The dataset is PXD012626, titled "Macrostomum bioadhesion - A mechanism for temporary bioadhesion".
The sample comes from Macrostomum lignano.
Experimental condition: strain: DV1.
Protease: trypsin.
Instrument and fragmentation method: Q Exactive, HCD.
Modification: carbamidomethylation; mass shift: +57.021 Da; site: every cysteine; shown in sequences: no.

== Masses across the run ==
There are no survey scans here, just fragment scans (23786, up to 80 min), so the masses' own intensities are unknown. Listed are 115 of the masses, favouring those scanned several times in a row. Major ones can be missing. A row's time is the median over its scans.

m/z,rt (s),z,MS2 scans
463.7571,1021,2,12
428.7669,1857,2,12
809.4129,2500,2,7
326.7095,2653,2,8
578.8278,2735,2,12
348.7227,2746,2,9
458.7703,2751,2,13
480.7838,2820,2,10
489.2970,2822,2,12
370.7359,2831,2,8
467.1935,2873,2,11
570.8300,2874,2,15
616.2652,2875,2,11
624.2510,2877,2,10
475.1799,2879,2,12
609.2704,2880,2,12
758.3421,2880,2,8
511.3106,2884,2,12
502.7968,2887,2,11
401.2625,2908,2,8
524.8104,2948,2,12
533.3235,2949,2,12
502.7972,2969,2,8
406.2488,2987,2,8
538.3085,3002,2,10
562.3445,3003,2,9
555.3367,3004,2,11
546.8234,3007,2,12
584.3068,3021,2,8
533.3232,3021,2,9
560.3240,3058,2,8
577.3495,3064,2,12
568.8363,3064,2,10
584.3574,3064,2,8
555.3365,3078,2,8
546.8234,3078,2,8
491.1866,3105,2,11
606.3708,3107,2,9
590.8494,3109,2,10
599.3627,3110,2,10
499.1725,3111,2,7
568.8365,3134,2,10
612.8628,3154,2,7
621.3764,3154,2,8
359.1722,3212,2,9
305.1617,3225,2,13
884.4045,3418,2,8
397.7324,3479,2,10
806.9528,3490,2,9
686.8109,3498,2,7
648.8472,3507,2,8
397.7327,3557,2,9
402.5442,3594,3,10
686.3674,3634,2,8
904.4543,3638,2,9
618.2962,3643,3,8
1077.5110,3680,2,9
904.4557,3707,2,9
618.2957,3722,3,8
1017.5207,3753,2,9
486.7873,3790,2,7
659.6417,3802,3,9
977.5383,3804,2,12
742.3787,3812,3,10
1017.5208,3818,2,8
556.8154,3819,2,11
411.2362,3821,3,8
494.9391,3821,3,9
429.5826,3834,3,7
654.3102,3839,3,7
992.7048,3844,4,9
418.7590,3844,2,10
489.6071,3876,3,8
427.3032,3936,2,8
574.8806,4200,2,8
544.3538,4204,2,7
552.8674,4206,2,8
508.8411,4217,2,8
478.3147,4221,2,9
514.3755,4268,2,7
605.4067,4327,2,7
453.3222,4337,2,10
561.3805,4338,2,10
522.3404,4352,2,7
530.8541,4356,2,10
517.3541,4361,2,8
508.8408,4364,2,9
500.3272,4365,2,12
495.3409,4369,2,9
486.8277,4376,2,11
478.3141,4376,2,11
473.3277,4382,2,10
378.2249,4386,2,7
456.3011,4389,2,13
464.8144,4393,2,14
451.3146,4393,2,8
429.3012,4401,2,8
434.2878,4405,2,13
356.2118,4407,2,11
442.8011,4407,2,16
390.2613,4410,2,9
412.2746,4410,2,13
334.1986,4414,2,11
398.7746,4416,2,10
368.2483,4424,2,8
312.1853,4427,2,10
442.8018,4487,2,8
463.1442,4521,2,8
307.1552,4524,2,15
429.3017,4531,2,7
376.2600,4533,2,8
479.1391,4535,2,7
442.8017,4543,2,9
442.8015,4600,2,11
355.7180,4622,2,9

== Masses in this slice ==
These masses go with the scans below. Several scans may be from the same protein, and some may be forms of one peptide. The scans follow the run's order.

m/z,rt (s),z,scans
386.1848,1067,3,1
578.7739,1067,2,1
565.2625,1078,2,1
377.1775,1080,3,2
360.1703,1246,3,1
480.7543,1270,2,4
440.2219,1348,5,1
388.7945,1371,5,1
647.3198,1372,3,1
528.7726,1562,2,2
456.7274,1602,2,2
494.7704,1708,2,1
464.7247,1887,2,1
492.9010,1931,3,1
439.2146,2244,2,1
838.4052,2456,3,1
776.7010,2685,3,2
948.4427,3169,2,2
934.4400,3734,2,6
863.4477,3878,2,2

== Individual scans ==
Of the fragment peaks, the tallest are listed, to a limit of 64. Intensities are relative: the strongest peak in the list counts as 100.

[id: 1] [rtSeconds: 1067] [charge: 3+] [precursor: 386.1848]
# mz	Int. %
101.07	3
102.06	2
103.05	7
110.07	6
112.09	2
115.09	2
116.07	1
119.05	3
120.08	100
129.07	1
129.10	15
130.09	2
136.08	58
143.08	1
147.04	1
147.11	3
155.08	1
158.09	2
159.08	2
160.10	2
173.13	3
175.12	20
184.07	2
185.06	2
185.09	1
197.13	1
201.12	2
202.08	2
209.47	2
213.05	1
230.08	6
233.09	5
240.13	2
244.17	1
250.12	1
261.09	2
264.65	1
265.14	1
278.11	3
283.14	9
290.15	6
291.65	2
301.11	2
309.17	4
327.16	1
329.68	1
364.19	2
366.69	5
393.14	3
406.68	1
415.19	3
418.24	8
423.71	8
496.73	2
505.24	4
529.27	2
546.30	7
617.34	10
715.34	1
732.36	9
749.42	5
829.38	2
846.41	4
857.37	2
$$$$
Proposed peptide: FYNDAQKDR
Match probability: 0.99
Source protein: a variant or close relative of Calreticulin (BOX15_Mlig004264g3, A0A267FN87)
Peak labels:
| m/z | ion |
|---|---|
| 120.08 | immonium F |
| 136.08 | immonium Y |
| 175.12 | y1 |
| 617.34 | y5 |
| 732.36 | y6 |
| 283.14 | a2 |
| 418.24 | y3 |
| 423.71 | y7++ |
| 546.30 | y4 |
| 290.15 | y2 |
| 230.08 | internal-ND |
| 366.69 | y6++ |
| 846.41 | y7 |
| 309.17 | y5++ |
| 505.24 | y8++ |
| 415.19 | y7-NH3++ |
| 101.07 | immonium Q |
| 278.11 | internal-YN |
| 393.14 | internal-YND |
| 301.11 | internal-NDA |
| 202.08 | internal-ND-CO |
| 529.27 | y4-NH3 |
| 112.09 | immonium R-NH3 |
| 829.38 | y7-NH3 |
| 158.09 | y1-NH3 |
| 496.73 | y8-NH3++ |
| 715.34 | y6-NH3 |
| 265.14 | y4-NH3++ |
| 264.65 | y4-H2O++ |
| 250.12 | internal-YN-CO |

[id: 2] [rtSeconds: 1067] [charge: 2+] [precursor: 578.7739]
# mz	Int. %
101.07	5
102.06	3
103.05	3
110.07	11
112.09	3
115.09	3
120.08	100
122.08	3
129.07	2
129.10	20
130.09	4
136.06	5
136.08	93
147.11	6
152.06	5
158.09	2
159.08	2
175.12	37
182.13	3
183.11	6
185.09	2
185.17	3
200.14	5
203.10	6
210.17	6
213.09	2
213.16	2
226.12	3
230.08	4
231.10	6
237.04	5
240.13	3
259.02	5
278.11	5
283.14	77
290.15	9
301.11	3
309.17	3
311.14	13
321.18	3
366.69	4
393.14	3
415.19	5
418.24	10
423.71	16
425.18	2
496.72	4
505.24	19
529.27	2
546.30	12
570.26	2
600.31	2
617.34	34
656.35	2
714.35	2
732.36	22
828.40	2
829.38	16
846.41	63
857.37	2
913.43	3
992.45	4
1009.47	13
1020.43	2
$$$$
The same neutral mass as scan 1, in a different charge state and at about the same time. Recurring here: scan 1's y4, y5, y5++, y6, y6++, y7, y7++ and y8++.
Proposed peptide: FYNDAQKDR
Match probability: 0.99
Source protein: a variant or close relative of Calreticulin (BOX15_Mlig004264g3, A0A267FN87)
Peak labels:
| m/z | ion |
|---|---|
| 120.08 | immonium F |
| 136.08 | immonium Y |
| 283.14 | a2 |
| 846.41 | y7 |
| 175.12 | y1 |
| 617.34 | y5 |
| 732.36 | y6 |
| 505.24 | y8++ |
| 829.38 | y7-NH3 |
| 423.71 | y7++ |
| 311.14 | b2 |
| 1009.47 | y8 |
| 546.30 | y4 |
| 418.24 | y3 |
| 290.15 | y2 |
| 101.07 | immonium Q |
| 415.19 | y7-NH3++ |
| 278.11 | internal-YN |
| 230.08 | internal-ND |
| 992.45 | y8-NH3 |
| 496.72 | y8-NH3++ |
| 366.69 | y6++ |
| 393.14 | internal-YND |
| 301.11 | internal-NDA |
| 112.09 | immonium R-NH3 |
| 309.17 | y5++ |
| 529.27 | y4-NH3 |
| 600.31 | y5-NH3 |
| 158.09 | y1-NH3 |
| 570.26 | prec-NH3++ |
| 828.40 | y7-H2O |
| 425.18 | b3 |
| 714.35 | y6-H2O |

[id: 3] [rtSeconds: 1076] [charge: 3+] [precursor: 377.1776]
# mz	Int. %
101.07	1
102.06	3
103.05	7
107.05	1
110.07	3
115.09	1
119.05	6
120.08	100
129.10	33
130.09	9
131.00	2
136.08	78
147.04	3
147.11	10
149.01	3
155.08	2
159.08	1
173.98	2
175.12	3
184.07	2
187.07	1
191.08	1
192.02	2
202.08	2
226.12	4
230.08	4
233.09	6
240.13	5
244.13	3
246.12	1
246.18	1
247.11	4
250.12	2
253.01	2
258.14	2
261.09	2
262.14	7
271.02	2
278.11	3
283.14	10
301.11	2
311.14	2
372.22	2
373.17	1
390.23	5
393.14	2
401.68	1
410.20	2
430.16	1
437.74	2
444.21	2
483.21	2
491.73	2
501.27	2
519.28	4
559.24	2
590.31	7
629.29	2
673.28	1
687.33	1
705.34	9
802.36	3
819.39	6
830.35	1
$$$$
Proposed peptide: FYNDAEKDK
Match probability: 0.99
Source protein: Calreticulin (BOX15_Mlig004264g3, A0A267FN87)
Peak labels:
| m/z | ion |
|---|---|
| 120.08 | immonium F |
| 136.08 | immonium Y |
| 129.10 | y1-H2O |
| 147.11 | y1 |
| 283.14 | a2 |
| 130.09 | y1-NH3 |
| 705.34 | y6 |
| 590.31 | y5 |
| 262.14 | y2 |
| 819.39 | y7 |
| 390.23 | y3 |
| 240.13 | internal-EK-H2O |
| 519.28 | y4 |
| 230.08 | internal-ND |
| 102.06 | immonium E |
| 278.11 | internal-YN |
| 244.13 | y2-H2O |
| 802.36 | y7-NH3 |
| 301.11 | internal-NDA |
| 501.27 | y4-H2O |
| 410.20 | y7++ |
| 444.21 | internal-DAEK |
| 393.14 | internal-YND |
| 258.14 | internal-EK |
| 483.21 | y8-NH3++ |
| 491.73 | y8++ |
| 372.22 | y3-H2O |
| 202.08 | internal-ND-CO |
| 250.12 | internal-YN-CO |
| 311.14 | b2 |
| 401.68 | y7-NH3++ |
| 373.17 | internal-EKD |
| 187.07 | internal-DA |
| 159.08 | internal-DA-CO |
| 430.16 | internal-NDAE |
| 687.33 | y6-H2O |

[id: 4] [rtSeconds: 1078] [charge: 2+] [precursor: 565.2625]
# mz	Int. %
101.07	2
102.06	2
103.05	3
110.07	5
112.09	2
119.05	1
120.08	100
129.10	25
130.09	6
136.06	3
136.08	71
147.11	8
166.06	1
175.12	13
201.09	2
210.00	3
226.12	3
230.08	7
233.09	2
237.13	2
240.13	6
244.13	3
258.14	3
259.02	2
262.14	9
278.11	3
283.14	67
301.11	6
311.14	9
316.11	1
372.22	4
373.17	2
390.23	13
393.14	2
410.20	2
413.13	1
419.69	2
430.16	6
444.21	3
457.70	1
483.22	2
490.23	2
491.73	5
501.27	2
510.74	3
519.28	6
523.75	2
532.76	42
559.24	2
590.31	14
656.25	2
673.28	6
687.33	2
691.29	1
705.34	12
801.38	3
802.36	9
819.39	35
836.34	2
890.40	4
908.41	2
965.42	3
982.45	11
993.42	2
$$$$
The same neutral mass as scan 3, in a different charge state and at about the same time. The peaks in common include that scan's y2, y3, y4, y5, y6, y7, y7++ and y8++.
Proposed peptide: FYNDAEKDK
Match probability: 0.99
Source protein: Calreticulin (BOX15_Mlig004264g3, A0A267FN87)
Peak labels:
| m/z | ion |
|---|---|
| 120.08 | immonium F |
| 136.08 | immonium Y |
| 283.14 | a2 |
| 819.39 | y7 |
| 129.10 | y1-H2O |
| 590.31 | y5 |
| 390.23 | y3 |
| 705.34 | y6 |
| 982.45 | y8 |
| 262.14 | y2 |
| 311.14 | b2 |
| 802.36 | y7-NH3 |
| 147.11 | y1 |
| 230.08 | internal-ND |
| 430.16 | internal-NDAE |
| 301.11 | internal-NDA |
| 240.13 | internal-EK-H2O |
| 130.09 | y1-NH3 |
| 519.28 | y4 |
| 491.73 | y8++ |
| 372.22 | y3-H2O |
| 444.21 | internal-DAEK |
| 278.11 | internal-YN |
| 244.13 | y2-H2O |
| 965.42 | y8-NH3 |
| 258.14 | internal-EK |
| 801.38 | y7-H2O |
| 393.14 | internal-YND |
| 501.27 | y4-H2O |
| 410.20 | y7++ |
| 373.17 | internal-EKD |
| 102.06 | immonium E |
| 483.22 | y8-NH3++ |
| 687.33 | y6-H2O |
| 201.09 | internal-AE |
| 316.11 | internal-DAE |

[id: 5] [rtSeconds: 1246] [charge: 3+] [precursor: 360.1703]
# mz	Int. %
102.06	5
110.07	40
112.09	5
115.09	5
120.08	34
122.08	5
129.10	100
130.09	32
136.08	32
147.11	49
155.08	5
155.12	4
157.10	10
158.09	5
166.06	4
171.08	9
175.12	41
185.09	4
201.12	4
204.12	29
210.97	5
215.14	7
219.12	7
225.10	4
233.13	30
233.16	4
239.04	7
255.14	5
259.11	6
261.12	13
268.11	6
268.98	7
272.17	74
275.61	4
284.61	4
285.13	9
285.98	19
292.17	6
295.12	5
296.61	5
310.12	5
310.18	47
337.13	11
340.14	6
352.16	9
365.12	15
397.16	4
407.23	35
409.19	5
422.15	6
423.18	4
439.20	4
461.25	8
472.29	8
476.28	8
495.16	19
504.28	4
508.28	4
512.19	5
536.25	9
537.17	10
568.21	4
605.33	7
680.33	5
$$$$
Proposed peptide: NFHGDTPYK
Match probability: 0.99
Source protein: Calreticulin (BOX15_Mlig004264g3, A0A267FN87)
Peak labels:
| m/z | ion |
|---|---|
| 129.10 | y1-H2O |
| 147.11 | y1 |
| 310.18 | y2 |
| 110.07 | immonium H |
| 407.23 | y3 |
| 120.08 | immonium F |
| 136.08 | immonium Y |
| 130.09 | y1-NH3 |
| 204.12 | y3++ |
| 292.17 | y2-H2O |
| 409.19 | y7++ |
| 680.33 | y6 |
| 310.12 | internal-HGD |
| 508.28 | y4 |

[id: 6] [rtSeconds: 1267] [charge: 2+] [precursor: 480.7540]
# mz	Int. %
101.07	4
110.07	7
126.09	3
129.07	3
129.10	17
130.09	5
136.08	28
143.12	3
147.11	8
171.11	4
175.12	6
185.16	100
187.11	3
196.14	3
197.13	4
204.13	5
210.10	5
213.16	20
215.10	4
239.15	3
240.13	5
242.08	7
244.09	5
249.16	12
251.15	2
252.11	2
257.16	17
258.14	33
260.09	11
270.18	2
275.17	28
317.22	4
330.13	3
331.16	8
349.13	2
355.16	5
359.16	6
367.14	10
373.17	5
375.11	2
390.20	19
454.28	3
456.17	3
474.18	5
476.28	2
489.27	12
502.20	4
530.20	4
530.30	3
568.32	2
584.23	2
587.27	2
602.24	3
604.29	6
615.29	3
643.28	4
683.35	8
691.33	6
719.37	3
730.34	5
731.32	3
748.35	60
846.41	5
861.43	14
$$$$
Proposed peptide: VLGSDVDQK
Match probability: 0.99
Source protein: Calreticulin (BOX15_Mlig004264g3, A0A267FN87)
Peak labels:
| m/z | ion |
|---|---|
| 185.16 | a2 |
| 748.35 | y7 |
| 258.14 | y2-NH3 |
| 275.17 | y2 |
| 213.16 | b2 |
| 390.20 | y3 |
| 257.16 | y2-H2O |
| 129.10 | y1-H2O |
| 861.43 | y8 |
| 489.27 | y4 |
| 260.09 | internal-GSD |
| 147.11 | y1 |
| 242.08 | internal-GSD-H2O |
| 359.16 | internal-GSDV |
| 691.33 | y6 |
| 604.29 | y5 |
| 730.34 | y7-H2O |
| 373.17 | y3-NH3 |
| 244.09 | internal-DQ |
| 130.09 | y1-NH3 |
| 101.07 | immonium Q |
| 171.11 | internal-LG |
| 215.10 | internal-DV |
| 330.13 | internal-DVD |
| 187.11 | internal-DV-CO |
| 731.32 | y7-NH3 |
| 143.12 | internal-LG-CO |
| 587.27 | y5-NH3 |
| 270.18 | b3 |

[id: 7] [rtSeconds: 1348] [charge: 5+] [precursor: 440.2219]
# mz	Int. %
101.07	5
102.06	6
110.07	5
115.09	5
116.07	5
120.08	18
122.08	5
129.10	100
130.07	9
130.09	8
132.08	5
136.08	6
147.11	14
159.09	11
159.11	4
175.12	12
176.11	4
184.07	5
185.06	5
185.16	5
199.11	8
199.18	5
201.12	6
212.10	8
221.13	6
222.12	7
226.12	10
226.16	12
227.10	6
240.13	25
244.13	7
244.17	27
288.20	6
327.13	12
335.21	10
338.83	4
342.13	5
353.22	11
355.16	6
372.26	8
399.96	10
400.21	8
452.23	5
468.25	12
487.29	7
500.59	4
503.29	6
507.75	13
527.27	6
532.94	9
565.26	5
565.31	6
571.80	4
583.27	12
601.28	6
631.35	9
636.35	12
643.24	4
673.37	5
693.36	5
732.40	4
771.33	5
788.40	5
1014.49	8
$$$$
Proposed peptide: EKIDDPNDKKPEDWDKPK
Match probability: 0.99
Source protein: Calreticulin (BOX15_Mlig004264g3, A0A267FN87)
Peak labels:
| m/z | ion |
|---|---|
| 129.10 | y1-H2O |
| 244.17 | y2 |
| 240.13 | b2-H2O |
| 147.11 | y1 |
| 507.75 | y8++ |
| 468.25 | b4-H2O |
| 226.16 | y2-H2O |
| 583.27 | b5-H2O |
| 327.13 | internal-DPN |
| 159.09 | immonium W |
| 353.22 | b3-H2O |
| 532.94 | y13+++ |
| 130.09 | y1-NH3 |
| 372.26 | y3 |
| 1014.49 | y8 |
| 487.29 | y4 |
| 102.06 | a1 |
| 601.28 | b5 |
| 342.13 | internal-PED |
| 673.37 | y5 |
| 771.33 | internal-PEDWDK |
| 693.36 | y11++ |
| 788.40 | y6 |
| 643.24 | internal-PEDWD |
| 338.83 | y8+++ |
| 571.80 | y9++ |
| 500.59 | y12+++ |

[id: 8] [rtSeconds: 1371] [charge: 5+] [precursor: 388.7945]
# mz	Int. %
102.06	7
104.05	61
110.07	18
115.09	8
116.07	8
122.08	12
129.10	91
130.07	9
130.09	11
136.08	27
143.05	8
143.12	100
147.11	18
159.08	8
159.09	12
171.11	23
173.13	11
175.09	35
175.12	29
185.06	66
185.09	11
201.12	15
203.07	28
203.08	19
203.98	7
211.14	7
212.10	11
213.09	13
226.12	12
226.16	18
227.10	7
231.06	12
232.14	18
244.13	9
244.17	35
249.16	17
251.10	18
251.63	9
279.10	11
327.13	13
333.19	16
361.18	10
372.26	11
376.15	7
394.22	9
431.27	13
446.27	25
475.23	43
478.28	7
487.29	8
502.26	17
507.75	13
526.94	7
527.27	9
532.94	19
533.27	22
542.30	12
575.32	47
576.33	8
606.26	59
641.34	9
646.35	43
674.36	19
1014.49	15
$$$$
Compared with scan 7, the neutral mass is about 257.14 Da lighter. Recurring here: scan 7's y1, y2, y3, y4, y8, y8++ and y13+++.
Proposed peptide: IDDPNDKKPEDWDKPK
Match probability: 0.90
Source protein: Calreticulin (BOX15_Mlig004264g3, A0A267FN87)
Peak labels:
| m/z | ion |
|---|---|
| 129.10 | y1-H2O |
| 244.17 | y2 |
| 533.27 | y13+++ isotope |
| 532.94 | y13+++ |
| 147.11 | y1 |
| 226.16 | y2-H2O |
| 1014.49 | y8 |
| 201.12 | a2 |
| 507.75 | y8++ |
| 159.09 | immonium W |
| 372.26 | y3 |
| 130.09 | y1-NH3 |
| 487.29 | y4 |
| 102.06 | immonium E |

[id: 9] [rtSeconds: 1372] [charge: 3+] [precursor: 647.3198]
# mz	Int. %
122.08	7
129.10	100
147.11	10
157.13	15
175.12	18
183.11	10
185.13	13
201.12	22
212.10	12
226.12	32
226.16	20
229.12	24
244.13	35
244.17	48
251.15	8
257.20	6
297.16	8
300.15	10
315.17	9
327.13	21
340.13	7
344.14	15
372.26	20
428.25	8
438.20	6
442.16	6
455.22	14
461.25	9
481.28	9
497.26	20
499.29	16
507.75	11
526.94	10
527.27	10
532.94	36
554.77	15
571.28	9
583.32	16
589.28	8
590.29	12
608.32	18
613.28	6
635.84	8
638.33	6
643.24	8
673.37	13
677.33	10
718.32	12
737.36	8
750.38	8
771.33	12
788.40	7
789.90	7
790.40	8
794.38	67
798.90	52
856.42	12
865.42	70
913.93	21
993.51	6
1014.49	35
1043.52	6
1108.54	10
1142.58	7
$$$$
The same neutral mass as scan 8, in a different charge state and at about the same time. Recurring here: scan 8's y1, y2, y3, y8, y8++ and y13+++.
Proposed peptide: IDDPNDKKPEDWDKPK
Match probability: 0.99
Source protein: Calreticulin (BOX15_Mlig004264g3, A0A267FN87)
Peak labels:
| m/z | ion |
|---|---|
| 129.10 | y1-H2O |
| 798.90 | y13++ |
| 244.17 | y2 |
| 532.94 | y13+++ |
| 1014.49 | y8 |
| 229.12 | b2 |
| 201.12 | a2 |
| 913.93 | y15++ |
| 327.13 | internal-DPN |
| 226.16 | y2-H2O |
| 372.26 | y3 |
| 583.32 | internal-PNDKK |
| 344.14 | b3 |
| 455.22 | internal-PNDK |
| 673.37 | y5 |
| 771.33 | internal-PEDWDK |
| 856.42 | y14++ |
| 507.75 | y8++ |
| 147.11 | y1 |
| 571.28 | y14+++ |
| 643.24 | internal-PEDWD |
| 750.38 | y12++ |
| 790.40 | y13-NH3++ |
| 635.84 | y10++ |
| 1142.58 | y9 |
| 788.40 | y6 |
| 789.90 | y13-H2O++ |
| 442.16 | internal-DDPN |
Probably mixed in: LADKAGEFSQAR (2+), giving y1 175.12, b2 185.13, b3 300.15, b4 428.25, y4 461.25, b5 499.29, y5 608.32, y6 737.36, y7 794.38, y8 865.42, y9 993.51, y10 1108.54

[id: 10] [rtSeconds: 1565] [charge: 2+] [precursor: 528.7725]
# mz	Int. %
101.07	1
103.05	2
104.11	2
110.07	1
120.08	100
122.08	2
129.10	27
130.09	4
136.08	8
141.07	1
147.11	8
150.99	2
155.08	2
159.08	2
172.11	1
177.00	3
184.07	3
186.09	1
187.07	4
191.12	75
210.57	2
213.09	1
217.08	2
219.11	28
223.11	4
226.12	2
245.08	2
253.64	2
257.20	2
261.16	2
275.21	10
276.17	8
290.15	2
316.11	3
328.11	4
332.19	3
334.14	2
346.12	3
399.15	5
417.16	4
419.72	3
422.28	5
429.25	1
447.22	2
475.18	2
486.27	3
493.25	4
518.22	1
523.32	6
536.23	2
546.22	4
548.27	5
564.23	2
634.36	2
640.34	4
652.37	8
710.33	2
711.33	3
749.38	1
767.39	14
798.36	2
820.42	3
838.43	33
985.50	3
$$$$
Proposed peptide: AFADETFKK
Match probability: 0.99
Source protein: Calreticulin (BOX15_Mlig004264g3, A0A267FN87)
Peak labels:
| m/z | ion |
|---|---|
| 120.08 | immonium F |
| 191.12 | a2 |
| 838.43 | y7 |
| 219.11 | b2 |
| 129.10 | y1-H2O |
| 767.39 | y6 |
| 275.21 | y2 |
| 276.17 | internal-FK |
| 652.37 | y5 |
| 147.11 | y1 |
| 523.32 | y4 |
| 422.28 | y3 |
| 493.25 | y8++ |
| 130.09 | y1-NH3 |
| 187.07 | internal-AD |
| 328.11 | internal-DET-H2O |
| 417.16 | internal-ADET |
| 419.72 | y7++ |
| 346.12 | internal-DET |
| 985.50 | y8 |
| 820.42 | y7-H2O |
| 316.11 | internal-ADE |
| 634.36 | y5-H2O |
| 334.14 | internal-FAD |
| 257.20 | y2-H2O |
| 290.15 | b3 |
| 245.08 | internal-DE |
| 217.08 | internal-DE-CO |
| 159.08 | internal-AD-CO |
| 749.38 | y6-H2O |

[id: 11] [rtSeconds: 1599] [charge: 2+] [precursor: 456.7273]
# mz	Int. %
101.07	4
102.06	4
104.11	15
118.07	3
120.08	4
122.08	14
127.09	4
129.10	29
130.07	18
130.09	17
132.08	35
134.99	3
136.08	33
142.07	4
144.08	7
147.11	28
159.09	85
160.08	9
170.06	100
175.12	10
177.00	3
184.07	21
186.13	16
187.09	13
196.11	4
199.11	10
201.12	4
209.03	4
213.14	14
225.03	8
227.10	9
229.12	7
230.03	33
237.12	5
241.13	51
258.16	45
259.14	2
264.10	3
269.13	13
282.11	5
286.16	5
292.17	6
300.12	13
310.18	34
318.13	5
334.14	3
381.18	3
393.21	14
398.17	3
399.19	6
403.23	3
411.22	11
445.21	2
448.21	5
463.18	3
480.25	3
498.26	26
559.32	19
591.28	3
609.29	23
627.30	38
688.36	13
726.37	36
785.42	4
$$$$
Proposed peptide: WVESTYK
Match probability: 0.99
Source protein: Calreticulin (BOX15_Mlig004264g3, A0A267FN87)
Peak labels:
| m/z | ion |
|---|---|
| 159.09 | immonium W |
| 258.16 | a2 |
| 627.30 | y5 |
| 726.37 | y6 |
| 310.18 | y2 |
| 136.08 | immonium Y |
| 129.10 | y1-H2O |
| 147.11 | y1 |
| 498.26 | y4 |
| 609.29 | y5-H2O |
| 130.09 | y1-NH3 |
| 393.21 | y3-H2O |
| 300.12 | internal-EST-H2O |
| 411.22 | y3 |
| 229.12 | internal-VE |
| 292.17 | y2-H2O |
| 448.21 | prec-NH3++ |
| 318.13 | internal-EST |
| 286.16 | b2 |
| 201.12 | internal-VE-CO |
| 102.06 | immonium E |
| 480.25 | y4-H2O |

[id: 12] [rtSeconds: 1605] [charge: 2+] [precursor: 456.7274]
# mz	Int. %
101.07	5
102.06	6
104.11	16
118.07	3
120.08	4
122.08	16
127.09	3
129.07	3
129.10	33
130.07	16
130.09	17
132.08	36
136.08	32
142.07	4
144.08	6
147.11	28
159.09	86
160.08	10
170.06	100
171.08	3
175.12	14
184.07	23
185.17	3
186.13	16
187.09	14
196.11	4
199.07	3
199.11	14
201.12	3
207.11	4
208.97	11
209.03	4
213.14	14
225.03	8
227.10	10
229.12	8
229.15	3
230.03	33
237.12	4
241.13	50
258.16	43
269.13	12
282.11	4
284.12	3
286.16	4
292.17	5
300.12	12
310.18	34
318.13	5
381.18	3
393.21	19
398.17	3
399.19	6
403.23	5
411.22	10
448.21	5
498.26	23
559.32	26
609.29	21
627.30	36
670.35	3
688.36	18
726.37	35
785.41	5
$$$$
Same precursor as scan 11 and at about the same time. Shared peaks include scan 11's b2, y1, y2, y3, y4, y5 and y6.
Proposed peptide: WVESTYK
Match probability: 0.99
Source protein: Calreticulin (BOX15_Mlig004264g3, A0A267FN87)
Peak labels:
| m/z | ion |
|---|---|
| 159.09 | immonium W |
| 258.16 | a2 |
| 627.30 | y5 |
| 726.37 | y6 |
| 310.18 | y2 |
| 129.10 | y1-H2O |
| 136.08 | immonium Y |
| 147.11 | y1 |
| 498.26 | y4 |
| 609.29 | y5-H2O |
| 393.21 | y3-H2O |
| 130.09 | y1-NH3 |
| 300.12 | internal-EST-H2O |
| 411.22 | y3 |
| 102.06 | immonium E |
| 292.17 | y2-H2O |
| 318.13 | internal-EST |
| 448.21 | prec-NH3++ |
| 286.16 | b2 |

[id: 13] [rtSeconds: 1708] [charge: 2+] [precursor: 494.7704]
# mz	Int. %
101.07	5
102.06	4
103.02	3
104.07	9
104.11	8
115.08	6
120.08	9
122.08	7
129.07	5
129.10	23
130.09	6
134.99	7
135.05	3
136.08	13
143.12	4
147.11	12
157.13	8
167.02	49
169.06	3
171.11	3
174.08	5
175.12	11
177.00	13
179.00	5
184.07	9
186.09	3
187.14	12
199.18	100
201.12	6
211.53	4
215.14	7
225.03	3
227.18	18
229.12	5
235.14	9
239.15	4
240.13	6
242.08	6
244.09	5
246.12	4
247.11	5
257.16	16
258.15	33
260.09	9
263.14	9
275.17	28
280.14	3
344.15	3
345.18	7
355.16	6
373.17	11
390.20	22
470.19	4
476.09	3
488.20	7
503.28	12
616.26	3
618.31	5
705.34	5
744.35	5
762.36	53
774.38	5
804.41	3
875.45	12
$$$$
Proposed peptide: LLGSDIDQK
Match probability: 0.99
Source protein: a variant or close relative of Calreticulin (BOX15_Mlig004264g3, A0A267FN87)
Peak labels:
| m/z | ion |
|---|---|
| 199.18 | a2 |
| 762.36 | y7 |
| 258.15 | y2-NH3 |
| 275.17 | y2 |
| 129.10 | y1-H2O |
| 390.20 | y3 |
| 227.18 | b2 |
| 257.16 | y2-H2O |
| 147.11 | y1 |
| 875.45 | y8 |
| 503.28 | y4 |
| 373.17 | y3-NH3 |
| 260.09 | internal-GSD |
| 130.09 | y1-NH3 |
| 242.08 | internal-GSD-H2O |
| 201.12 | internal-DI-CO |
| 618.31 | y5 |
| 229.12 | internal-DI |
| 244.09 | internal-DQ |
| 705.34 | y6 |
| 101.07 | immonium Q |
| 744.35 | y7-H2O |
| 143.12 | internal-LG-CO |
| 171.11 | internal-LG |
| 344.15 | internal-DID |

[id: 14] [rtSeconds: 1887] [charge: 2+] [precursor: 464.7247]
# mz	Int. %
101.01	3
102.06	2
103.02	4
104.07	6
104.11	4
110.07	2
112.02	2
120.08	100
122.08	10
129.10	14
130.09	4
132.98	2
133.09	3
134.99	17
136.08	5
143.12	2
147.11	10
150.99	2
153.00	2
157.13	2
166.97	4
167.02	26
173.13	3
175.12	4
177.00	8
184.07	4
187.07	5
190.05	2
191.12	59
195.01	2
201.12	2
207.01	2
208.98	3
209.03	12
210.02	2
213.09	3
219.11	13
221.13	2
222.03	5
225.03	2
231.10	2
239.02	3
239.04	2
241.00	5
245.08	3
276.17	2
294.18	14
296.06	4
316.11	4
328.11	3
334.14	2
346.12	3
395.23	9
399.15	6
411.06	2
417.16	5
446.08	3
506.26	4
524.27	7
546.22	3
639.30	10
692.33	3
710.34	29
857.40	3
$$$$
Compared with scan 10, this peptide measures about 128.10 Da lighter. Recurring here: that scan's b2 and y1. Shifted by that mass: that scan's y3 to 294.18 (y2 here), y4 to 395.23 (y3 here), y5 to 524.27 (y4 here), y6 to 639.30 (y5 here), y7 to 710.34 (y6 here).
Proposed peptide: AFADETFK
Match probability: 0.99
Source protein: Calreticulin (BOX15_Mlig004264g3, A0A267FN87)
Peak labels:
| m/z | ion |
|---|---|
| 120.08 | immonium F |
| 191.12 | a2 |
| 710.34 | y6 |
| 129.10 | y1-H2O |
| 294.18 | y2 |
| 219.11 | b2 |
| 147.11 | y1 |
| 639.30 | y5 |
| 395.23 | y3 |
| 524.27 | y4 |
| 187.07 | internal-AD |
| 417.16 | internal-ADET |
| 130.09 | y1-NH3 |
| 316.11 | internal-ADE |
| 506.26 | y4-H2O |
| 328.11 | internal-DET-H2O |
| 245.08 | internal-DE |
| 692.33 | y6-H2O |
| 346.12 | internal-DET |
| 857.40 | y7 |
| 213.09 | internal-ET-H2O |
| 102.06 | immonium E |
| 276.17 | y2-H2O |
| 231.10 | internal-ET |
| 334.14 | internal-FAD |

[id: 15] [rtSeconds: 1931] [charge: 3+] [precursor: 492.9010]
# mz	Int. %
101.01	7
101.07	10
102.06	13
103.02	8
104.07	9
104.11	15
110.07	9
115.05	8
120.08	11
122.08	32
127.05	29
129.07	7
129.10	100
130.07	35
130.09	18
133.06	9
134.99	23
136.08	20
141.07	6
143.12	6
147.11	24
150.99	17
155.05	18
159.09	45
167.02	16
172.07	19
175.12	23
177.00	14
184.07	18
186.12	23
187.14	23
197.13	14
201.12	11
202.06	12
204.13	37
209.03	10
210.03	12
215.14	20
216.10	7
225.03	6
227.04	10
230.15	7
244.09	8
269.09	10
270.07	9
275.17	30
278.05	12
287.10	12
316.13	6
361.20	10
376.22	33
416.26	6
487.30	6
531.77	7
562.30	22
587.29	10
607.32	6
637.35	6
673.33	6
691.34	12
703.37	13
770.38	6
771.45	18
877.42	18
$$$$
Proposed peptide: GNDQGKWEWTAGK
Match probability: 0.99
Source protein: Calreticulin (BOX15_Mlig004264g3, A0A267FN87)
Peak labels:
| m/z | ion |
|---|---|
| 129.10 | y1-H2O |
| 159.09 | immonium W |
| 204.13 | y2 |
| 376.22 | y4 |
| 275.17 | y3 |
| 147.11 | y1 |
| 186.12 | y2-H2O |
| 562.30 | y5 |
| 172.07 | b2 |
| 130.09 | y1-NH3 |
| 155.05 | b2-NH3 |
| 877.42 | y7 |
| 102.06 | immonium E |
| 691.34 | y6 |
| 287.10 | b3 |
| 587.29 | y10-NH3++ |
| 269.09 | b3-H2O |
| 101.07 | immonium Q |
| 270.07 | b3-NH3 |
| 531.77 | y9++ |
| 673.33 | y6-H2O |

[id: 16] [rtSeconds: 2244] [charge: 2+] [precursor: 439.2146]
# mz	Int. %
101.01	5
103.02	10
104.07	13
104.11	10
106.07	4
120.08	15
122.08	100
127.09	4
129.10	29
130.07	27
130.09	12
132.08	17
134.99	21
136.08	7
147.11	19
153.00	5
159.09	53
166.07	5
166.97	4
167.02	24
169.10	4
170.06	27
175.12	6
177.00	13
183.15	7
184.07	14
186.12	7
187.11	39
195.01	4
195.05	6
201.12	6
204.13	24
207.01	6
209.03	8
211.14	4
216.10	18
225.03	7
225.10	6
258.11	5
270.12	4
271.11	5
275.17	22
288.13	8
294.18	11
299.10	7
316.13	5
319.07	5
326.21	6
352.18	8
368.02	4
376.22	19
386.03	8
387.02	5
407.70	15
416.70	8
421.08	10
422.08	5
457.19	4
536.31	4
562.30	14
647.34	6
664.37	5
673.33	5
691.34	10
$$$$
Relative to scan 15, the neutral mass is about 599.27 Da lighter. The peaks in common include scan 15's y1, y2, y3, y4, y5 and y6.
Proposed peptide: WEWTAGK
Match probability: 0.99
Source protein: Calreticulin (BOX15_Mlig004264g3, A0A267FN87)
Peak labels:
| m/z | ion |
|---|---|
| 159.09 | immonium W |
| 187.11 | y2-NH3 |
| 129.10 | y1-H2O |
| 204.13 | y2 |
| 275.17 | y3 |
| 147.11 | y1 |
| 376.22 | y4 |
| 562.30 | y5 |
| 130.09 | y1-NH3 |
| 691.34 | y6 |
| 288.13 | a2 |
| 186.12 | y2-H2O |
| 316.13 | b2 |
| 673.33 | y6-H2O |

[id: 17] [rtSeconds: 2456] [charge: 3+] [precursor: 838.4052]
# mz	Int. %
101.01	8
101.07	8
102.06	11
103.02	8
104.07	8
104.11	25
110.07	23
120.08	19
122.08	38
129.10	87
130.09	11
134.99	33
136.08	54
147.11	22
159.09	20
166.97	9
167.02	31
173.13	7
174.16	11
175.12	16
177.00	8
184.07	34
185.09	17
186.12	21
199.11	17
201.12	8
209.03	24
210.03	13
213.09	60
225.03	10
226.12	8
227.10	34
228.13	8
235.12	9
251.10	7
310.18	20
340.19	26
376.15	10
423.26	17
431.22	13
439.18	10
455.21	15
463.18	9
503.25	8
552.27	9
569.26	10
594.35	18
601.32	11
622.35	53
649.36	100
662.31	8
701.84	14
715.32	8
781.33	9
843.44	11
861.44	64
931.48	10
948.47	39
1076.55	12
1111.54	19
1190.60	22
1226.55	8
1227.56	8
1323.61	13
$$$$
Proposed peptide: GKWIHPEIDNPDYSPDPELYK
Match probability: 0.99
Source protein: Calreticulin (BOX15_Mlig004264g3, A0A267FN87)
Peak labels:
| m/z | ion |
|---|---|
| 649.36 | y5 |
| 129.10 | y1-H2O |
| 861.44 | y7 |
| 213.09 | internal-PD |
| 136.08 | immonium Y |
| 622.35 | b5 |
| 948.47 | y8 |
| 227.10 | internal-PE |
| 340.19 | internal-PEI |
| 110.07 | immonium H |
| 1190.60 | b10 |
| 147.11 | y1 |
| 186.12 | b2 |
| 310.18 | y2 |
| 159.09 | immonium W |
| 1111.54 | y9 |
| 594.35 | a5 |
| 423.26 | y3 |
| 199.11 | internal-PE-CO |
| 185.09 | internal-SP |
| 455.21 | internal-PEID |
| 701.84 | b12++ |
| 431.22 | y7++ |
| 1323.61 | y11 |
| 1076.55 | b9 |
| 130.09 | y1-NH3 |
| 102.06 | immonium E |
| 376.15 | internal-PDY |
| 569.26 | internal-PEIDN |
| 439.18 | internal-PDPE |
| 235.12 | internal-HP |
| 463.18 | internal-PDYS |
| 552.27 | internal-PDPEL |
| 503.25 | internal-PELY |
| 662.31 | y11++ |
| 1227.56 | y10 isotope |
| 1226.55 | y10 |
| 251.10 | internal-YS |

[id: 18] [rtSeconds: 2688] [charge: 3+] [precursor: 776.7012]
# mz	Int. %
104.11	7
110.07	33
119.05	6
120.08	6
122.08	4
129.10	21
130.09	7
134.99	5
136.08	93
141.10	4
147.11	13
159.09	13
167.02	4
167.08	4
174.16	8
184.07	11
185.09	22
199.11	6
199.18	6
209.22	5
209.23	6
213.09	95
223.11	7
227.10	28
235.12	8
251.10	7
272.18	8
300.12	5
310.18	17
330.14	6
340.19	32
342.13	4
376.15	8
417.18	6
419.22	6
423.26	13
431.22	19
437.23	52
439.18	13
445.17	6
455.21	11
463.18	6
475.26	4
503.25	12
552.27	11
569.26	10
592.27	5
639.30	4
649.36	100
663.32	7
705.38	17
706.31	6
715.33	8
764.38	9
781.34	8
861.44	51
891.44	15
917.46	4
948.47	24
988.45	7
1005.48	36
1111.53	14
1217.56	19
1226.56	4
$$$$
Against scan 17, this peptide measures about 185.11 Da lighter. Recurring here: that scan's y2, y3, y5, y7, y7++, y8, y9 and y10. Moved by the same mass: that scan's b5 to 437.23 (b3 here), b9 to 891.44 (b7 here), b10 to 1005.48 (b8 here).
Proposed peptide: WIHPEIDNPDYSPDPELYK
Match probability: 0.99
Source protein: Calreticulin (BOX15_Mlig004264g3, A0A267FN87)
Peak labels:
| m/z | ion |
|---|---|
| 649.36 | y5 |
| 213.09 | internal-PD |
| 136.08 | immonium Y |
| 437.23 | b3 |
| 861.44 | y7 |
| 1005.48 | b8 |
| 110.07 | immonium H |
| 340.19 | internal-PEI |
| 227.10 | internal-PE |
| 948.47 | y8 |
| 185.09 | internal-SP |
| 129.10 | y1-H2O |
| 431.22 | y7++ |
| 1217.56 | b10 |
| 310.18 | y2 |
| 891.44 | b7 |
| 1111.53 | y9 |
| 439.18 | internal-PDPE |
| 159.09 | immonium W |
| 423.26 | y3 |
| 147.11 | y1 |
| 503.25 | b8++ |
| 455.21 | internal-PEID |
| 552.27 | internal-PDPEL |
| 569.26 | internal-PEIDN |
| 764.38 | y6 |
| 235.12 | internal-HP |
| 272.18 | a2 |
| 376.15 | internal-PDY |
| 715.33 | internal-PDPELY |
| 130.09 | y1-NH3 |
| 988.45 | b8-NH3 |
| 251.10 | internal-YS |
| 663.32 | b5 |
| 223.11 | internal-YS-CO |
| 463.18 | internal-PDYS |
| 199.11 | internal-PE-CO |
| 419.22 | b3-H2O |
| 300.12 | internal-SPD |
| 1226.56 | y10 |
| 167.08 | internal-SP-H2O |
| 342.13 | internal-DPE |

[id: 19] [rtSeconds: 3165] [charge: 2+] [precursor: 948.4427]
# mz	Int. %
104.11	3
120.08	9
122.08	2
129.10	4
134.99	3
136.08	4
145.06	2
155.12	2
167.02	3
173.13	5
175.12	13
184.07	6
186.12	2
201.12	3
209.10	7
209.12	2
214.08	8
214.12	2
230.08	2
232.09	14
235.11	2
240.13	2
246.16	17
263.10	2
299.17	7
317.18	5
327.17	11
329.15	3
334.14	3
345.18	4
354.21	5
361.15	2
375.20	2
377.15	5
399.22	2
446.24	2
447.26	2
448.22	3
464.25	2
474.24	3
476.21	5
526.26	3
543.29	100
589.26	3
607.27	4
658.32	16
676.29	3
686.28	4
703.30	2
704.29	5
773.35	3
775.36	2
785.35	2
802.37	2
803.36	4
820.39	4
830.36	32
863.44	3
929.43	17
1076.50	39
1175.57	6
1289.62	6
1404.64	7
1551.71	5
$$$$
Proposed peptide: SGSIFDNVFVGDDPAEAR
Match probability: 0.99
Source protein: a variant or close relative of Calreticulin (BOX15_Mlig004264g3, A0A267FN87)
Peak labels:
| m/z | ion |
|---|---|
| 543.29 | y5 |
| 1076.50 | y10 |
| 830.36 | y8 |
| 246.16 | y2 |
| 929.43 | y9 |
| 658.32 | y6 |
| 232.09 | b3 |
| 175.12 | y1 |
| 327.17 | b4-H2O |
| 120.08 | immonium F |
| 214.08 | b3-H2O |
| 1404.64 | y13 |
| 1289.62 | y12 |
| 1175.57 | y11 |
| 317.18 | a4 |
| 1551.71 | y14 |
| 377.15 | internal-FDN |
| 704.29 | b7-NH3 |
| 476.21 | internal-FDNV |
| 173.13 | internal-SI-CO |
| 820.39 | b8 |
| 345.18 | b4 |
| 803.36 | b8-NH3 |
| 607.27 | b6 |
| 526.26 | y5-NH3 |
| 201.12 | internal-SI |
| 329.15 | internal-DNV |
| 474.24 | b5-H2O |
| 773.35 | y7 |
| 589.26 | b6-H2O |
| 214.12 | internal-NV |
| 186.12 | internal-NV-CO |
| 145.06 | b2 |
| 375.20 | y3 |
| 263.10 | internal-FD |
| 230.08 | internal-DN |
| 235.11 | internal-FD-CO |
| 446.24 | y4 |
| 802.37 | b8-H2O |
| 703.30 | b7-H2O |

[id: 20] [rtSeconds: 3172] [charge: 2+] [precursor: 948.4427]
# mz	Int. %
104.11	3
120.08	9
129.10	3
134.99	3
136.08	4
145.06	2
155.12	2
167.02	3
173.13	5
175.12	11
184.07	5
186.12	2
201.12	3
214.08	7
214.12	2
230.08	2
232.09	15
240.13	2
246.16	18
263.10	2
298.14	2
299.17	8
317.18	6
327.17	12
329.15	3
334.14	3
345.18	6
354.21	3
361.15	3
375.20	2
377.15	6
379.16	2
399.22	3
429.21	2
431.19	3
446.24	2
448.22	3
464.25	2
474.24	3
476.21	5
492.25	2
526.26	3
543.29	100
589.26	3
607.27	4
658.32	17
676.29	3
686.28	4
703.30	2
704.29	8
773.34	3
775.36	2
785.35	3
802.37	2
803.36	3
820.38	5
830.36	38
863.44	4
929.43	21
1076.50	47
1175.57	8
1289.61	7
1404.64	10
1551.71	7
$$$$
Same precursor as scan 19 and at about the same time. Recurring here: scan 19's y7, y8, y9, y10, y11, y12, y13 and y14.
Proposed peptide: SGSIFDNVFVGDDPAEAR
Match probability: 0.99
Source protein: a variant or close relative of Calreticulin (BOX15_Mlig004264g3, A0A267FN87)
Peak labels:
| m/z | ion |
|---|---|
| 543.29 | y5 |
| 1076.50 | y10 |
| 830.36 | y8 |
| 929.43 | y9 |
| 246.16 | y2 |
| 658.32 | y6 |
| 232.09 | b3 |
| 327.17 | b4-H2O |
| 175.12 | y1 |
| 1404.64 | y13 |
| 120.08 | immonium F |
| 1175.57 | y11 |
| 704.29 | b7-NH3 |
| 1551.71 | y14 |
| 1289.61 | y12 |
| 214.08 | b3-H2O |
| 377.15 | internal-FDN |
| 345.18 | b4 |
| 317.18 | a4 |
| 820.38 | b8 |
| 476.21 | internal-FDNV |
| 173.13 | internal-SI-CO |
| 607.27 | b6 |
| 803.36 | b8-NH3 |
| 201.12 | internal-SI |
| 773.34 | y7 |
| 526.26 | y5-NH3 |
| 474.24 | b5-H2O |
| 589.26 | b6-H2O |
| 329.15 | internal-DNV |
| 145.06 | b2 |
| 186.12 | internal-NV-CO |
| 464.25 | a5 |
| 263.10 | internal-FD |
| 375.20 | y3 |
| 492.25 | b5 |
| 802.37 | b8-H2O |
| 230.08 | internal-DN |
| 214.12 | internal-NV |
| 446.24 | y4 |
| 429.21 | y4-NH3 |
| 703.30 | b7-H2O |
| 298.14 | internal-PAE |

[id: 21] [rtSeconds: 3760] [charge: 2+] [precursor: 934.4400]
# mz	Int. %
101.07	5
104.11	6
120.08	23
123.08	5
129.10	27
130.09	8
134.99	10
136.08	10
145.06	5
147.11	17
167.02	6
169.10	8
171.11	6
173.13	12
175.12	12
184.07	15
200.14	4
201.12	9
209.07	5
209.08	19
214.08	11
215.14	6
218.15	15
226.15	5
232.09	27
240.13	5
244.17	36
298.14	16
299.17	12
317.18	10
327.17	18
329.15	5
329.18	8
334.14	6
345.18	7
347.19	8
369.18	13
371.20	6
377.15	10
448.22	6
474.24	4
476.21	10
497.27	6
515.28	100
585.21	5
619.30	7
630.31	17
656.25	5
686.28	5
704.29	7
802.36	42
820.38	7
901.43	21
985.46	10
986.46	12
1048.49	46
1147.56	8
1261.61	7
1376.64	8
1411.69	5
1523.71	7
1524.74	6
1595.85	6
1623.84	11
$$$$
Proposed peptide: SGSIFDNVFVGDDPAEAK
Match probability: 0.99
Source protein: Calreticulin (BOX15_Mlig004264g3, A0A267FN87)
Peak labels:
| m/z | ion |
|---|---|
| 515.28 | y5 |
| 1048.49 | y10 |
| 802.36 | y8 |
| 129.10 | y1-H2O |
| 232.09 | b3 |
| 120.08 | immonium F |
| 901.43 | y9 |
| 327.17 | b4-H2O |
| 630.31 | y6 |
| 147.11 | y1 |
| 298.14 | internal-PAE |
| 218.15 | y2 |
| 369.18 | internal-PAEA |
| 214.08 | b3-H2O |
| 377.15 | internal-FDN |
| 476.21 | internal-FDNV |
| 317.18 | a4 |
| 201.12 | y2-NH3 |
| 130.09 | y1-NH3 |
| 329.18 | y3-H2O |
| 169.10 | internal-PA |
| 1376.64 | y13 |
| 347.19 | y3 |
| 1147.56 | y11 |
| 1261.61 | y12 |
| 1523.71 | y14 |
| 820.38 | b8 |
| 704.29 | b7-NH3 |
| 345.18 | b4 |
| 497.27 | y5-H2O |
| 145.06 | b2 |
| 329.15 | internal-DNV |
| 474.24 | b5-H2O |
| 200.14 | y2-H2O |

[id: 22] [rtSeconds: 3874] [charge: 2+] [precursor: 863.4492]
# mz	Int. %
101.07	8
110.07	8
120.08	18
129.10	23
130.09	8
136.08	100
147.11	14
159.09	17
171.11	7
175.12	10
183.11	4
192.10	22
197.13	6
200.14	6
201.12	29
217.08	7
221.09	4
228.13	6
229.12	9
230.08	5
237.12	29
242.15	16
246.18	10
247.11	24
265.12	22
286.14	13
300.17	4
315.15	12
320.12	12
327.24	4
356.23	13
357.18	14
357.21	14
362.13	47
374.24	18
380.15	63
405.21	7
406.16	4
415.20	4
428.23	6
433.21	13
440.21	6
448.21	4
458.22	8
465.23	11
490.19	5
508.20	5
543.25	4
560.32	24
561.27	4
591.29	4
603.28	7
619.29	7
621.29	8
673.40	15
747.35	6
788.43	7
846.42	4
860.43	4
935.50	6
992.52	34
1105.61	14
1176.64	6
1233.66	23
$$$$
Proposed peptide: YTDIGAIGFDLWQVK
Match probability: 0.99
Source protein: Calreticulin (BOX15_Mlig004264g3, A0A267FN87)
Peak labels:
| m/z | ion |
|---|---|
| 136.08 | immonium Y |
| 380.15 | b3 |
| 362.13 | b3-H2O |
| 992.52 | y8 |
| 237.12 | a2 |
| 201.12 | internal-DI-CO |
| 247.11 | b2-H2O |
| 560.32 | y4 |
| 1233.66 | y11 |
| 129.10 | y1-H2O |
| 265.12 | b2 |
| 120.08 | immonium F |
| 374.24 | y3 |
| 159.09 | immonium W |
| 242.15 | internal-IGA |
| 673.40 | y5 |
| 1105.61 | y9 |
| 357.18 | internal-DIGA |
| 357.21 | y3-NH3 |
| 147.11 | y1 |
| 286.14 | internal-DIG |
| 433.21 | internal-IGFD |
| 356.23 | y3-H2O |
| 315.15 | internal-WQ |
| 320.12 | internal-GFD |
| 246.18 | y2 |
| 229.12 | internal-DI |
| 130.09 | y1-NH3 |
| 101.07 | immonium Q |
| 621.29 | b6 |
| 788.43 | y6 |
| 603.28 | b6-H2O |
| 217.08 | internal-TD |
| 171.11 | internal-IG |
| 428.23 | internal-LWQ |
| 935.50 | y7 |
| 200.14 | internal-QV-CO |
| 228.13 | internal-QV |
| 1176.64 | y10 |
| 543.25 | internal-DLWQ |
| 415.20 | internal-DLW |
| 300.17 | internal-LW |

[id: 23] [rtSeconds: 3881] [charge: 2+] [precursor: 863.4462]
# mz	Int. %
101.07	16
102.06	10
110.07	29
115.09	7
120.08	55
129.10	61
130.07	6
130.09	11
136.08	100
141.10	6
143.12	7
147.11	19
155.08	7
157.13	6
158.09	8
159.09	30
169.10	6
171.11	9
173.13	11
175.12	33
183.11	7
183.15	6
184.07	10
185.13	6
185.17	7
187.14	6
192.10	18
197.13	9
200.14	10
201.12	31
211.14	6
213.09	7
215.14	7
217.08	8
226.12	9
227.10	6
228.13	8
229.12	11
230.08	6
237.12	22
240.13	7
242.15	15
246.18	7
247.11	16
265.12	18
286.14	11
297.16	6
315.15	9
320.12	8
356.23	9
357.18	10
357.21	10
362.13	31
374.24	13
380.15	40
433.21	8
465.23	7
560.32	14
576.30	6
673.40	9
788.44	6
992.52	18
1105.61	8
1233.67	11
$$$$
The same precursor as scan 22 and at about the same time. Shared peaks include that scan's y1, y2, y3, y4, y5, y8, y9 and y11.
Proposed peptide: YTDIGAIGFDLWQVK
Match probability: 0.99
Source protein: Calreticulin (BOX15_Mlig004264g3, A0A267FN87)
Peak labels:
| m/z | ion |
|---|---|
| 136.08 | immonium Y |
| 129.10 | y1-H2O |
| 120.08 | immonium F |
| 380.15 | b3 |
| 362.13 | b3-H2O |
| 201.12 | internal-DI-CO |
| 159.09 | immonium W |
| 237.12 | a2 |
| 147.11 | y1 |
| 265.12 | b2 |
| 992.52 | y8 |
| 247.11 | b2-H2O |
| 101.07 | immonium Q |
| 242.15 | internal-IGA |
| 560.32 | y4 |
| 374.24 | y3 |
| 286.14 | internal-DIG |
| 130.09 | y1-NH3 |
| 1233.67 | y11 |
| 229.12 | internal-DI |
| 357.18 | internal-DIGA |
| 200.14 | internal-QV-CO |
| 357.21 | y3-NH3 |
| 171.11 | internal-IG |
| 356.23 | y3-H2O |
| 315.15 | internal-WQ |
| 673.40 | y5 |
| 228.13 | internal-QV |
| 320.12 | internal-GFD |
| 1105.61 | y9 |
| 433.21 | internal-IGFD |
| 217.08 | internal-TD |
| 246.18 | y2 |
| 143.12 | internal-IG-CO |
| 185.13 | internal-AI |
| 157.13 | internal-AI-CO |

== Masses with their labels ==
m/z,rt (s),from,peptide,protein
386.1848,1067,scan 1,FYNDAQKDR,a variant or close relative of Calreticulin (A0A267FN87)
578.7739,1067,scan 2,FYNDAQKDR,a variant or close relative of Calreticulin (A0A267FN87)
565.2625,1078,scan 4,FYNDAEKDK,Calreticulin (A0A267FN87)
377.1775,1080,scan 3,FYNDAEKDK,Calreticulin (A0A267FN87)
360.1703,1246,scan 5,NFHGDTPYK,Calreticulin (A0A267FN87)
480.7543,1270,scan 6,VLGSDVDQK,Calreticulin (A0A267FN87)
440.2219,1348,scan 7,EKIDDPNDKKPEDWDKPK,Calreticulin (A0A267FN87)
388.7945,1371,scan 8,IDDPNDKKPEDWDKPK,Calreticulin (A0A267FN87)
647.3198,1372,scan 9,IDDPNDKKPEDWDKPK,Calreticulin (A0A267FN87)
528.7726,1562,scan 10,AFADETFKK,Calreticulin (A0A267FN87)
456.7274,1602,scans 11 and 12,WVESTYK,Calreticulin (A0A267FN87)
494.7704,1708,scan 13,LLGSDIDQK,a variant or close relative of Calreticulin (A0A267FN87)
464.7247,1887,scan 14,AFADETFK,Calreticulin (A0A267FN87)
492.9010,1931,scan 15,GNDQGKWEWTAGK,Calreticulin (A0A267FN87)
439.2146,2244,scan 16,WEWTAGK,Calreticulin (A0A267FN87)
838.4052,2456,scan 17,GKWIHPEIDNPDYSPDPELYK,Calreticulin (A0A267FN87)
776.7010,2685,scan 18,WIHPEIDNPDYSPDPELYK,Calreticulin (A0A267FN87)
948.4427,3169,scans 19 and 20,SGSIFDNVFVGDDPAEAR,a variant or close relative of Calreticulin (A0A267FN87)
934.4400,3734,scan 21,SGSIFDNVFVGDDPAEAK,Calreticulin (A0A267FN87)
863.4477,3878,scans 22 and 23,YTDIGAIGFDLWQVK,Calreticulin (A0A267FN87)

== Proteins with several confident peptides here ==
- Scans 1, 2, 3, 4, 5, 6, 7, 8, 9, 10, 11, 12, 13, 14, 15, 16, 17, 18, 19, 20, 21, 22 and 23: 17 peptides of Calreticulin (BOX15_Mlig004264g3, A0A267FN87) or of its close relatives.